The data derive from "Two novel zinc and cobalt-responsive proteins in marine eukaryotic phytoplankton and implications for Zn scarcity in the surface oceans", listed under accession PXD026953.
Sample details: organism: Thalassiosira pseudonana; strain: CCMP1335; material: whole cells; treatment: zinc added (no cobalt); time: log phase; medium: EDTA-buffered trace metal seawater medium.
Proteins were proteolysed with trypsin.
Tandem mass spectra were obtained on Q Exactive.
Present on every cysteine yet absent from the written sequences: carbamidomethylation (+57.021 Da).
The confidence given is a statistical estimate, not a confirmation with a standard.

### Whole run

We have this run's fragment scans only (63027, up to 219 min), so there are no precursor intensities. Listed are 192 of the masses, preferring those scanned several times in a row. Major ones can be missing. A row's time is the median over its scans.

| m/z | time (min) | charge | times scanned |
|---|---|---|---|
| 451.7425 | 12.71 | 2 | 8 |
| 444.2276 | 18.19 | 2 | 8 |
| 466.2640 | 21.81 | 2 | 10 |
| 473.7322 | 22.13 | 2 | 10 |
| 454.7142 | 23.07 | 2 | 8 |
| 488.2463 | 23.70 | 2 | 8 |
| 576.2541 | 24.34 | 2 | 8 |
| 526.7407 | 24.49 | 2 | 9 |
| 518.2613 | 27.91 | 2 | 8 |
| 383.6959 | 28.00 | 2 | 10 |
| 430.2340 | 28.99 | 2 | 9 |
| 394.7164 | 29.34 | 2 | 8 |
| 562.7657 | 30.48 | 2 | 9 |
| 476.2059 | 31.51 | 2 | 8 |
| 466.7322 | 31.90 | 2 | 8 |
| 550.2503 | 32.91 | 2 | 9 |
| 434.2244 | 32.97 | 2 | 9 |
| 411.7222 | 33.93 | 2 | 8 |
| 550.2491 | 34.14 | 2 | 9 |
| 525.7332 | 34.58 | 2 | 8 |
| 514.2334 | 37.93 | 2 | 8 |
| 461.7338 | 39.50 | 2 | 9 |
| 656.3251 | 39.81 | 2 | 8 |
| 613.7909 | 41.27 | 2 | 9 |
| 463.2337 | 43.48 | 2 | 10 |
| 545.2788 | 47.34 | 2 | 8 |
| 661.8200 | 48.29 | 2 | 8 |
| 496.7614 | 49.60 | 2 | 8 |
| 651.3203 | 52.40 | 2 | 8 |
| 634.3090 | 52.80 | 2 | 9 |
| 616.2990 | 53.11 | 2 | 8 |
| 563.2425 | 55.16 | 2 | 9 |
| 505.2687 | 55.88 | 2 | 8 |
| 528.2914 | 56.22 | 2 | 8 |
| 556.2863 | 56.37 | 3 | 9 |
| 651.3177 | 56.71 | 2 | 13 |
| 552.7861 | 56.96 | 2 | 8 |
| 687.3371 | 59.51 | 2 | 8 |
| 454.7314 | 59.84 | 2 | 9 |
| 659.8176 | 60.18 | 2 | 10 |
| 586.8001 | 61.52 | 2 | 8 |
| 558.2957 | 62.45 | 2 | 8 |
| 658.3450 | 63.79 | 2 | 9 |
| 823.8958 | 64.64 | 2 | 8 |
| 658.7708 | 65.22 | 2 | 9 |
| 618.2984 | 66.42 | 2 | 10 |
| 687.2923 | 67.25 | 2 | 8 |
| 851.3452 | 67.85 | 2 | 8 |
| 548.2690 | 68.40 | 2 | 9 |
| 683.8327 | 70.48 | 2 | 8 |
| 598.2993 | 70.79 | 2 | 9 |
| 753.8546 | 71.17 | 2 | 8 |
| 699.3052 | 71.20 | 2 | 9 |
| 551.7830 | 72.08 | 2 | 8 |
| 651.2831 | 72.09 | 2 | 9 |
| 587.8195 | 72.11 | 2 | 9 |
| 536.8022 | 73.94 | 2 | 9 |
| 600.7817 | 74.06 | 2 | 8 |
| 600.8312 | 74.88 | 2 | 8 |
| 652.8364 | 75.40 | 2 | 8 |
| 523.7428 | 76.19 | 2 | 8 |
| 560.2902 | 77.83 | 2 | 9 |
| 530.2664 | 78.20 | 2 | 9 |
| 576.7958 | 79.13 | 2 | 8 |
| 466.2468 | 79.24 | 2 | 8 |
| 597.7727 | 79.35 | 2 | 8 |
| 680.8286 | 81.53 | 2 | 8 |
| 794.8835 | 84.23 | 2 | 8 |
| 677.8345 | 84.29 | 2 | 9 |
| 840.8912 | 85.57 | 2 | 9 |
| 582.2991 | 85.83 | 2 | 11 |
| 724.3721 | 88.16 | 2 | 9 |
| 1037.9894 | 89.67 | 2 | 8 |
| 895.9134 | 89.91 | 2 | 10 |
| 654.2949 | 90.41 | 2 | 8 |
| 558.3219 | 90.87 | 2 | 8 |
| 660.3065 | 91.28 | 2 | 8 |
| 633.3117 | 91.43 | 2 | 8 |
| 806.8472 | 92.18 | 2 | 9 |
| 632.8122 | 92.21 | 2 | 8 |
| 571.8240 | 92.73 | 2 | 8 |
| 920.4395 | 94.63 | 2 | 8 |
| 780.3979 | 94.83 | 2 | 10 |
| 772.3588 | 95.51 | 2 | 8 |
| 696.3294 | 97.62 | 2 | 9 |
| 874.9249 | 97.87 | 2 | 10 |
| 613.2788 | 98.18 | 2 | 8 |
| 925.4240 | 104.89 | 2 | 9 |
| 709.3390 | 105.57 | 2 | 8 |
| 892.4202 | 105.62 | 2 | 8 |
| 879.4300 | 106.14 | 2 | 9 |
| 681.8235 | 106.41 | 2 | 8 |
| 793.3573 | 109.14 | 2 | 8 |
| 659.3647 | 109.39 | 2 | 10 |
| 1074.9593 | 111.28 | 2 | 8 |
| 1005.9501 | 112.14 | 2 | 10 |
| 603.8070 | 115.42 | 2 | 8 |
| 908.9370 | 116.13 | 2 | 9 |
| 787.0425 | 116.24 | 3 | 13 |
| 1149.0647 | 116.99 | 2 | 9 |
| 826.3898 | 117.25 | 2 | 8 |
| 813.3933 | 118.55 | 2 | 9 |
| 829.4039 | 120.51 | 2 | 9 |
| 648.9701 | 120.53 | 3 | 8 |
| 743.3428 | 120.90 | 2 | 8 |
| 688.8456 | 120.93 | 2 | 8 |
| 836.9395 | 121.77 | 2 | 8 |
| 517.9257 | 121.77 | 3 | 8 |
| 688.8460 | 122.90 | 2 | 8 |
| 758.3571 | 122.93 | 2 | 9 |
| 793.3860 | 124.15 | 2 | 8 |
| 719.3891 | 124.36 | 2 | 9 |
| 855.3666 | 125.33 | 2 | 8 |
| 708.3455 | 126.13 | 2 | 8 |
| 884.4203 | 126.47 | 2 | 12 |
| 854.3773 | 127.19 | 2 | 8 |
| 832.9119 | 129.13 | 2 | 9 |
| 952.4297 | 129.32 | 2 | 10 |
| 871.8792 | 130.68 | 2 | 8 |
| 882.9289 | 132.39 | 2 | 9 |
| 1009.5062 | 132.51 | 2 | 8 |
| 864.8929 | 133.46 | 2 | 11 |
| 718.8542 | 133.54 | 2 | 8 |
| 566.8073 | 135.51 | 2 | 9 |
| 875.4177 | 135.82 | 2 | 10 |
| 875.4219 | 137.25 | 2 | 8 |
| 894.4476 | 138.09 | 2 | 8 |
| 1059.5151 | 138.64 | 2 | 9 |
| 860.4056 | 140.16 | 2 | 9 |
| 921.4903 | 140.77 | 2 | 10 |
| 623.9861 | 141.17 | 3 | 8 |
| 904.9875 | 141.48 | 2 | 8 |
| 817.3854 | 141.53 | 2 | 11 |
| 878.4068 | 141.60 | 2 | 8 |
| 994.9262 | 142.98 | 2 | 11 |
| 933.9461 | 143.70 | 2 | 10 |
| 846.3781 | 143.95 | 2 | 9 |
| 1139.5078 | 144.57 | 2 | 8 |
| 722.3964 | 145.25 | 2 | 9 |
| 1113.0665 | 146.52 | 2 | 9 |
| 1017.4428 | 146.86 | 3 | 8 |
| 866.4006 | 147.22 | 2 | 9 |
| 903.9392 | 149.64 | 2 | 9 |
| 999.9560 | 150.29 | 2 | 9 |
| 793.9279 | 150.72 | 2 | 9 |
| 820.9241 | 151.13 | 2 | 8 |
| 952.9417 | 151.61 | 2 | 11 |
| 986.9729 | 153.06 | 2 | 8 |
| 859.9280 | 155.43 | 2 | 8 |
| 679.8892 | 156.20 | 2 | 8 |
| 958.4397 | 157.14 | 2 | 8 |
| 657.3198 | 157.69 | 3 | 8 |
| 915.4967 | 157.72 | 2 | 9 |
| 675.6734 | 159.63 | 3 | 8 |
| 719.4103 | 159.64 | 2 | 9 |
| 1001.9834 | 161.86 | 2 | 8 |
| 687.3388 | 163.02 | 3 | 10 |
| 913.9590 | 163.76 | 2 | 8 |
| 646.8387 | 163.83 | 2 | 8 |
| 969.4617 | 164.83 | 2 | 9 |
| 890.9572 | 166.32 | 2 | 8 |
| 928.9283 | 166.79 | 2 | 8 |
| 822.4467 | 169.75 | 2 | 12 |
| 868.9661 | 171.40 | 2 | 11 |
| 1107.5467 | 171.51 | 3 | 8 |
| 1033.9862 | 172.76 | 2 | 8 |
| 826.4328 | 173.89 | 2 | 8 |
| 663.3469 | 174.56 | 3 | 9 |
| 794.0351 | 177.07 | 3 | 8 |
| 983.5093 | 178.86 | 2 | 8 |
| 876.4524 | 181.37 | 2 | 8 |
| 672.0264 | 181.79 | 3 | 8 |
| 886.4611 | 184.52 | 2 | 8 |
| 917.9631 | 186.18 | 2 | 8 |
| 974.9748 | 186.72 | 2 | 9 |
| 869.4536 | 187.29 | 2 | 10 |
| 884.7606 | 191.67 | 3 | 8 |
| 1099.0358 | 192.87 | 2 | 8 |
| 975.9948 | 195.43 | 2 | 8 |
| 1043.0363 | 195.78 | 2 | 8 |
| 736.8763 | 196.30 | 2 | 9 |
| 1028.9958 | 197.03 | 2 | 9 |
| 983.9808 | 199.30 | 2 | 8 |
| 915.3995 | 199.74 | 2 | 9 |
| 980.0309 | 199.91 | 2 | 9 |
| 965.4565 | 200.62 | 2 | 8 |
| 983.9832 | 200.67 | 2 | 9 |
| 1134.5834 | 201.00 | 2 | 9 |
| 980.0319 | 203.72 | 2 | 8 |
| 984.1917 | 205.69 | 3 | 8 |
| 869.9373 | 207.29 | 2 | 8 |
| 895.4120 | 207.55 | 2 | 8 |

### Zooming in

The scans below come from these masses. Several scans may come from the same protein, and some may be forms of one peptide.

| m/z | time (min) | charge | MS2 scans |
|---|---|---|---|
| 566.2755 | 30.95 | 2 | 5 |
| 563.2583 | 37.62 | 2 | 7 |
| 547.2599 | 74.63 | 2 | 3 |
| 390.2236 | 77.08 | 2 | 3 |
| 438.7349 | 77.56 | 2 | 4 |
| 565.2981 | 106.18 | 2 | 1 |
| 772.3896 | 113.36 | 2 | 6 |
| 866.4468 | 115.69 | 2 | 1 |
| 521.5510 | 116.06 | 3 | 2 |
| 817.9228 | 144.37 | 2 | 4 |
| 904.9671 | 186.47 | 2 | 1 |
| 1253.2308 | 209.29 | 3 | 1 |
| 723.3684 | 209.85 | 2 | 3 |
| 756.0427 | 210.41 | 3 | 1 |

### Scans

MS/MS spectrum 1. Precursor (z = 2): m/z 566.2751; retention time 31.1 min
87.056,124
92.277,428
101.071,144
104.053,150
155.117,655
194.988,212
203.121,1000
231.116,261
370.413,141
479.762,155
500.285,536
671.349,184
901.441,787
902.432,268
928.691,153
Identified fragments:
500.285 → y5
901.441 → y9
231.116 → b2 +VM
203.121 → a2
87.056 → immonium N
104.053 → immonium M
Proposed sequence: VMANTDPNAAK
Estimated probability: 60%

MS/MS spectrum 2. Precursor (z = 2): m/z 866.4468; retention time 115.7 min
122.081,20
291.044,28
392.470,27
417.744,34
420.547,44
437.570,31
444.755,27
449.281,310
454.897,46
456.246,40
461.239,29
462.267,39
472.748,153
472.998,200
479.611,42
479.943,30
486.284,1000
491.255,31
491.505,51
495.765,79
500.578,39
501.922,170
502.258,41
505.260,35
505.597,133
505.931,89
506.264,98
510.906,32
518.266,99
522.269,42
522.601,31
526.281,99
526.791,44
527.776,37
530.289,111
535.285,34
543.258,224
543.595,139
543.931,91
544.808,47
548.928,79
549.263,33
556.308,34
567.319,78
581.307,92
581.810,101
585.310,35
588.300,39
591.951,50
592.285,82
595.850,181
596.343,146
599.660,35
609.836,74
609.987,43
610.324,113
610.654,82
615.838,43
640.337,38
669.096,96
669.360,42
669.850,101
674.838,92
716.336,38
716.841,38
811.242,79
Identified fragments: none made
Proposed sequence: unknown

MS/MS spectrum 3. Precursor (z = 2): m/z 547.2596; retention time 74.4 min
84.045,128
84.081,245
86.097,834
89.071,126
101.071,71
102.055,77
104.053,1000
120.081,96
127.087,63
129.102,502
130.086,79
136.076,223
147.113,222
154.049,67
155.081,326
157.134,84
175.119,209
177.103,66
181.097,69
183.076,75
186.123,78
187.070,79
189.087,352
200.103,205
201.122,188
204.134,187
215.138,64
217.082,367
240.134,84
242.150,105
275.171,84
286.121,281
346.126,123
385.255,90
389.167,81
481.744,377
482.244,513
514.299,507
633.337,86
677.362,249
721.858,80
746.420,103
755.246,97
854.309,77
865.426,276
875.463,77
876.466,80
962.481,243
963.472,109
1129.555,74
Identified fragments:
147.113 → y1 +K
204.134 → y2 +G
275.171 → y3 +A
514.299 → y6 +PAA
677.362 → y7 +Y
865.426 → y9 +GM
962.481 → y10 +P
481.744 → y10^2
286.121 → b3 +MPG
129.102 → y1-H2O
130.086 → y1-NH3
186.123 → y2-H2O
200.103 → internal AAG
240.134 → internal PAA
84.081 → immonium K-NH3
104.053 → immonium M
136.076 → immonium Y
Proposed sequence: MPGMYPAAAGK
Estimated probability: 99%

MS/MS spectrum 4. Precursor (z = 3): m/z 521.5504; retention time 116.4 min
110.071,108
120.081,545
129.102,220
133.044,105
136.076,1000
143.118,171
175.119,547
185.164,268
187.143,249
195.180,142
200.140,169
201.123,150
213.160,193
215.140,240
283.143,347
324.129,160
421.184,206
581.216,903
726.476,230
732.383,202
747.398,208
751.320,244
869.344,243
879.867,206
Identified fragments:
175.119 → y1 +R
421.184 → y3 +MD
581.216 → y4 +C
751.320 → y6 +GI
324.129 → b3 +DAH
869.344 → b8
110.071 → immonium H
Proposed sequence: DAHMDLEGICMDR
Estimated probability: 99%

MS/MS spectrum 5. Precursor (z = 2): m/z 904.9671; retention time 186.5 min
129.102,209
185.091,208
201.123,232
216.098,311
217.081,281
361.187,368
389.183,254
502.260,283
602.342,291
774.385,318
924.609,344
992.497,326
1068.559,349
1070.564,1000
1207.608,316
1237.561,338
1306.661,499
Identified fragments:
774.385 → y7
992.497 → y9 +AF
1207.608 → y11 +TN
1306.661 → y12 +V
185.091 → b2 +SP
389.183 → b4 +GF
502.260 → b5 +I
129.102 → y1-H2O
361.187 → a4
Proposed sequence: SPGFIVTNAFGNVLDEK isolated at M+1
Estimated probability: 90%

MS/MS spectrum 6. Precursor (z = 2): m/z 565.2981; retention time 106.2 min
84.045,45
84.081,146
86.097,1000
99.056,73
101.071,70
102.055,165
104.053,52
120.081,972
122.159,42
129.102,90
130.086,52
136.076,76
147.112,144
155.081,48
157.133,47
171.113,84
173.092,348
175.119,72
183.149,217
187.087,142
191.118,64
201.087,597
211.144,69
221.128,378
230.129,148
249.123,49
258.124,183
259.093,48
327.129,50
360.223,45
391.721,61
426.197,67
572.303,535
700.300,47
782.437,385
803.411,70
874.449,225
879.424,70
Identified fragments:
147.112 → y1 +K
360.223 → y3 +NV
572.303 → y5 +PD
782.437 → y7 +PL
391.721 → y7^2
201.087 → b2 +AE
129.102 → y1-H2O
130.086 → y1-NH3
173.092 → a2
183.149 → internal PL-CO
211.144 → internal PL
327.129 → internal PDN
426.197 → internal PDNV
84.045 → immonium E-H2O
84.081 → immonium K-NH3
86.097 → immonium L/I
102.055 → immonium E
120.081 → immonium F
Proposed sequence: AEFPLPDNVK
Estimated probability: 99%

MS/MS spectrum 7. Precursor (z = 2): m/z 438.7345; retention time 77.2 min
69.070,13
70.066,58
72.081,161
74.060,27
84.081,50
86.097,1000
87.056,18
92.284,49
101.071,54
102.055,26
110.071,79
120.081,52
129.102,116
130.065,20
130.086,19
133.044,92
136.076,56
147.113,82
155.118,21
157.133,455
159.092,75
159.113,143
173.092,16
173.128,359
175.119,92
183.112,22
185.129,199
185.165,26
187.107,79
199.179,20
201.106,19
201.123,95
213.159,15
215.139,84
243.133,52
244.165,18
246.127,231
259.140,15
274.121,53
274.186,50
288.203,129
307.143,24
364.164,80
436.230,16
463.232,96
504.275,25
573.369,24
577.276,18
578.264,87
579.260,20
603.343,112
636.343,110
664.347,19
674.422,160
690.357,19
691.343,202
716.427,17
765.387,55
Identified fragments:
147.113 → y1 +K
307.143 → y2 +C
364.164 → y3 +G
463.232 → y4 +V
578.264 → y5 +D
691.343 → y6 +L
185.129 → b2 +AL
129.102 → y1-H2O
130.086 → y1-NH3
157.133 → a2
72.081 → immonium V
84.081 → immonium K-NH3
86.097 → immonium L/I
133.044 → immonium C(cam)
Proposed sequence: ALLDVGCK isolated at M+1
Estimated probability: 85%
Lower-ranked matches: CIVTDLR, 10%
Different peptides fit this precursor.

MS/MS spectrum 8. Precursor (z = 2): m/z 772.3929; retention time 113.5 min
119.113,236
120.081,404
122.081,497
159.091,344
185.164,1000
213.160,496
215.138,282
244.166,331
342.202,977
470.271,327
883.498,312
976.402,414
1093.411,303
Identified fragments:
244.166 → y2 +PK
976.402 → y8
213.160 → b2 +VL
342.202 → b3 +E
185.164 → a2
Proposed sequence: VLEIIEDEETEPK
Estimated probability: 90%

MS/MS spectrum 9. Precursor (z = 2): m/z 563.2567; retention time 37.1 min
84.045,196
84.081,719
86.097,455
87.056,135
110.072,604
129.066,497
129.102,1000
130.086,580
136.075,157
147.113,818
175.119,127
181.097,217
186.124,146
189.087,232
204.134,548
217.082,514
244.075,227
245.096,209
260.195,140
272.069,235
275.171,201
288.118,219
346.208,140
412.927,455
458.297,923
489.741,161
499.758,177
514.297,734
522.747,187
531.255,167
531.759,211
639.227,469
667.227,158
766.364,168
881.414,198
Against scan 3, the neutral mass is about 31.99 Da heavier. The peaks in common include scan 3's y1, y2, y3 and y6.
Identified fragments:
147.113 → y1 +K
204.134 → y2 +G
275.171 → y3 +A
346.208 → y4 +A
514.297 → y6 +PA
881.414 → y9 +GM(+15.99)Y
489.741 → y10^2 +P
245.096 → b2 +M(+15.99)P
129.102 → y1-H2O
130.086 → y1-NH3
186.124 → y2-H2O
181.097 → b2-CH4SO
531.255 → precursor-CH4SO^2
84.081 → immonium K-NH3
136.075 → immonium Y
531.759 → precursor-CH4SO^2 13C
Proposed sequence: M(+15.99)PGM(+15.99)YPAAAGK
Estimated probability: 99%

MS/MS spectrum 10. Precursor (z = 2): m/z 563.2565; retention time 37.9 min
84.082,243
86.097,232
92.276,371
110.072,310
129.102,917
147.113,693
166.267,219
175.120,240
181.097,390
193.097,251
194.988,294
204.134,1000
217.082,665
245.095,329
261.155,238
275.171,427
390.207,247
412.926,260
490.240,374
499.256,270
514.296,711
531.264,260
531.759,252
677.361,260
Same precursor as scan 9. The peaks in common include that scan's b2, y1, y2, y3 and y6.
Identified fragments:
147.113 → y1 +K
204.134 → y2 +G
275.171 → y3 +A
514.296 → y6 +PAA
677.361 → y7 +Y
245.095 → b2 +M(+15.99)P
129.102 → y1-H2O
181.097 → b2-CH4SO
84.082 → immonium K-NH3
Proposed sequence: M(+15.99)PGM(+15.99)YPAAAGK
Estimated probability: 99%

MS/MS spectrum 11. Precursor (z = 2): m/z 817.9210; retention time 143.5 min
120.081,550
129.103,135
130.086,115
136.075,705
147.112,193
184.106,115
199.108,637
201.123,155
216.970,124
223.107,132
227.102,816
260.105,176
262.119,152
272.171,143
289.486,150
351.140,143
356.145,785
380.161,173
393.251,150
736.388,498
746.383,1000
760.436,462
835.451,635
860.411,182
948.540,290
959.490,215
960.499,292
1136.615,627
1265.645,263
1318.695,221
Identified fragments:
147.112 → y1 +K
393.251 → y3 +FV
736.388 → y6 +DVE
835.451 → y7 +V
948.540 → y8 +L
1136.615 → y10 +ST
1265.645 → y11 +E
746.383 → y13^2 +PE
129.103 → y1-H2O
130.086 → y1-NH3
199.108 → internal PE-CO
227.102 → internal PE
356.145 → internal PEE
120.081 → immonium F
Proposed sequence: AAPEESTLVDVEFVK isolated at M+1
Estimated probability: 99%

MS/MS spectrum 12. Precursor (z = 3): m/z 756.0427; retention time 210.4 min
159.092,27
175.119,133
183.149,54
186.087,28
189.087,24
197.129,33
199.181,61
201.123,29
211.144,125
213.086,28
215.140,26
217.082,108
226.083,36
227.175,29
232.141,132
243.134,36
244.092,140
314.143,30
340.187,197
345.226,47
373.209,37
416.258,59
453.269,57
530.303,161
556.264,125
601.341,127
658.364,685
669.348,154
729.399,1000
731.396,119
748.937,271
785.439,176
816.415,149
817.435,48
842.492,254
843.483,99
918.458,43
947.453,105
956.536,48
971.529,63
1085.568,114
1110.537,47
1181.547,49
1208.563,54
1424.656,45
Identified fragments:
175.119 → y1 +R
232.141 → y2 +G
345.226 → y3 +I
416.258 → y4 +A
530.303 → y5 +N
601.341 → y6 +A
658.364 → y7 +G
729.399 → y8 +A
842.492 → y9 +I
971.529 → y10 +E
1085.568 → y11 +N
217.082 → b2 +TD
556.264 → b5 +PLE
669.348 → b6 +L
816.415 → b7 +F
947.453 → b8 +M
1181.547 → b10 +YA
1424.656 → b12 +NE
189.087 → a2
183.149 → internal PL-CO
186.087 → internal AN
211.144 → internal PL
213.086 → internal DP
215.140 → internal LE-CO
226.083 → internal NE-H2O
243.134 → internal LE
244.092 → internal NE
340.187 → internal PLE
453.269 → internal PLEL
Proposed sequence: TDPLELFMYANEIAGANAIGR
Estimated probability: 99%

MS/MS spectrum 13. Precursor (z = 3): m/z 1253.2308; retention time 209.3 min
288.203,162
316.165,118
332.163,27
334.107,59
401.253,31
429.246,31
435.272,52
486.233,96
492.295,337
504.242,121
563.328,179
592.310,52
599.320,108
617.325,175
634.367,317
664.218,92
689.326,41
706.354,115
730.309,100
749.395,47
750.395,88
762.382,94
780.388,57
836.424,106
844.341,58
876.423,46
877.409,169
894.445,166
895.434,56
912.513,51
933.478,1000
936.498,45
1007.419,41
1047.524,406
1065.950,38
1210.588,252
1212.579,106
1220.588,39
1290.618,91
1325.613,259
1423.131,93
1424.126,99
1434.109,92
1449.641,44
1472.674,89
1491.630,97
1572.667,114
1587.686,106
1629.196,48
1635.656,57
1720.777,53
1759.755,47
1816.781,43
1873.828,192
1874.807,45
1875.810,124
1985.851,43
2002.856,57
Identified fragments:
288.203 → y2 +IR
435.272 → y3 +F
492.295 → y4 +G
563.328 → y5 +A
634.367 → y6 +A
749.395 → y7 +D
836.424 → y8 +S
933.478 → y9 +P
1047.524 → y10 +N
1210.588 → y11 +Y
1325.613 → y12 +D
1472.674 → y13 +F
1587.686 → y14 +D
1759.755 → y16 +GD
1816.781 → y17 +G
1873.828 → y18 +G
2002.856 → y19 +E
504.242 → b5
617.325 → b6 +L
780.388 → b7 +Y
894.445 → b8 +N
1290.618 → b12
486.233 → b5-H2O
599.320 → b6-H2O
762.382 → b7-H2O
876.423 → b8-H2O
877.409 → b8-NH3
316.165 → internal PFA
332.163 → internal SPF
429.246 → internal PFAL
592.310 → internal PFALY
706.354 → internal PFALYN
750.395 → y7 13C
Proposed sequence: TSPFALYNPDLASM(+15.99)DIEGGGDDFDYNPSDAAGFIR isolated at M+3
Estimated probability: 98%

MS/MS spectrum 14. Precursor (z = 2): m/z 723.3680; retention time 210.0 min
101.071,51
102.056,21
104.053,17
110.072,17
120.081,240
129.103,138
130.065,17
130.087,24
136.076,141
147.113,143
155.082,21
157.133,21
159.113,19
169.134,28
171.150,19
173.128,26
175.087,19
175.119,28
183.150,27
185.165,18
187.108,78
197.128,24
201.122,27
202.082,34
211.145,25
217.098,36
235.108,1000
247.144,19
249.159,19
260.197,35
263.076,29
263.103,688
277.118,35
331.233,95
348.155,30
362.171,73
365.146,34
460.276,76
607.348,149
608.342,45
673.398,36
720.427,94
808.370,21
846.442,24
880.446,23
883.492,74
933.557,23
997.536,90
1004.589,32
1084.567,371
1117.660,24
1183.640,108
Identified fragments:
147.113 → y1 +K
260.197 → y2 +L
331.233 → y3 +A
460.276 → y4 +E
607.348 → y5 +F
720.427 → y6 +I
883.492 → y7 +Y
997.536 → y8 +N
1084.567 → y9 +S
1183.640 → y10 +V
263.103 → b2 +DF
362.171 → b3 +V
129.103 → y1-H2O
130.087 → y1-NH3
235.108 → a2
159.113 → internal VS-CO
187.108 → internal VS
202.082 → internal SN
247.144 → internal FV
277.118 → internal FE
348.155 → internal FEA
365.146 → internal SNY
102.056 → immonium E
120.081 → immonium F
136.076 → immonium Y
Proposed sequence: DFVSNYIFEALK
Estimated probability: 99%

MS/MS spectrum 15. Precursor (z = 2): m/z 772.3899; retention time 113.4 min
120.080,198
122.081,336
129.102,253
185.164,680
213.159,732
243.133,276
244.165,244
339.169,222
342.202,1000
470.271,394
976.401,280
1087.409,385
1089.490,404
Same precursor as scan 8 and at about the same time. Recurring here: scan 8's b2, b3, y2 and y8.
Identified fragments:
244.165 → y2 +PK
976.401 → y8
1089.490 → y9 +I
213.159 → b2 +VL
342.202 → b3 +E
129.102 → y1-H2O
185.164 → a2
243.133 → internal LE
Proposed sequence: VLEIIEDEETEPK
Estimated probability: 90%

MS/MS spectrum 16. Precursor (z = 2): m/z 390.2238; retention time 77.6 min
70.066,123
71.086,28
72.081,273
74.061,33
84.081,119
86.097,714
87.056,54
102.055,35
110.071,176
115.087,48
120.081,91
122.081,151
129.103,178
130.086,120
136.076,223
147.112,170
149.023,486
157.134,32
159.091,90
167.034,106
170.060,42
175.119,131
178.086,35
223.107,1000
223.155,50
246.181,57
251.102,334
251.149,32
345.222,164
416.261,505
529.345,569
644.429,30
Identified fragments:
175.119 → y1 +R
345.222 → y3 +GL
416.261 → y4 +A
529.345 → y5 +I
251.102 → b2 +SY
223.107 → a2
86.097 → immonium L/I
136.076 → immonium Y
Proposed sequence: SYIAGLR
Estimated probability: 98%

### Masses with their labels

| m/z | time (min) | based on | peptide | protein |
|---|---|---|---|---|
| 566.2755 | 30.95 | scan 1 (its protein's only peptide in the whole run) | VMANTDPNAAK (uncertain) | Uncharacterized protein (B8C128), if the peptide is right (rests on one peptide) |
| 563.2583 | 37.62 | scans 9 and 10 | M(+15.99)PGM(+15.99)YPAAAGK | Photosystem II 12 kDa extrinsic protein (B8BVI4) |
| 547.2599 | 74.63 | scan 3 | MPGMYPAAAGK | Photosystem II 12 kDa extrinsic protein (B8BVI4) |
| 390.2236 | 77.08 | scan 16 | SYIAGLR | Uncharacterized protein (B8BXX2) |
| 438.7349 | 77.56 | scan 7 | ALLDVGCK isolated at M+1 | RL5 |
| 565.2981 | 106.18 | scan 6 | AEFPLPDNVK | Uncharacterized protein (B8BXX2) |
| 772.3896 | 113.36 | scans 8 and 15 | VLEIIEDEETEPK | NAD(P)-binding domain-containing protein (B8CFY7) |
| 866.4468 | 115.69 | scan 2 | not assigned | - |
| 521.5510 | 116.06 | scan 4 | DAHMDLEGICMDR | ASSY |
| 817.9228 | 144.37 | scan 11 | AAPEESTLVDVEFVK isolated at M+1 | ASSY |
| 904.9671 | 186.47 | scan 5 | SPGFIVTNAFGNVLDEK isolated at M+1 | NAD(P)-binding domain-containing protein (B8CFY7) |
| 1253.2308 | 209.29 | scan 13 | TSPFALYNPDLASM(+15.99)DIEGGGDDFDYNPSDAAGFIR isolated at M+3 | ASSY |
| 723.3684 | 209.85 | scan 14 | DFVSNYIFEALK | ASSY |
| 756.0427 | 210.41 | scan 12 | TDPLELFMYANEIAGANAIGR | ASSY |

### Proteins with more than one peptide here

- Scans 4, 11, 12, 13 and 14: 5 peptides of Argininosuccinate synthase (ASSY, B5YLI4, Thalassiosira pseudonana). These scans cover residues 70-81, 218-232, 246-266, 293-305 and 365-399 of its 418 residues.
- Scans 5, 8 and 15: 2 peptides of NAD(P)-binding domain-containing protein (THAPSDRAFT_25787, B8CFY7, Thalassiosira pseudonana). These scans cover residues 226-242 and 308-320 of its 327 residues.
- Scans 6 and 16: 2 peptides of Uncharacterized protein (THAPSDRAFT_3481, B8BXX2, Thalassiosira pseudonana). These scans cover residues 2-11 and 27-33 of its 169 residues.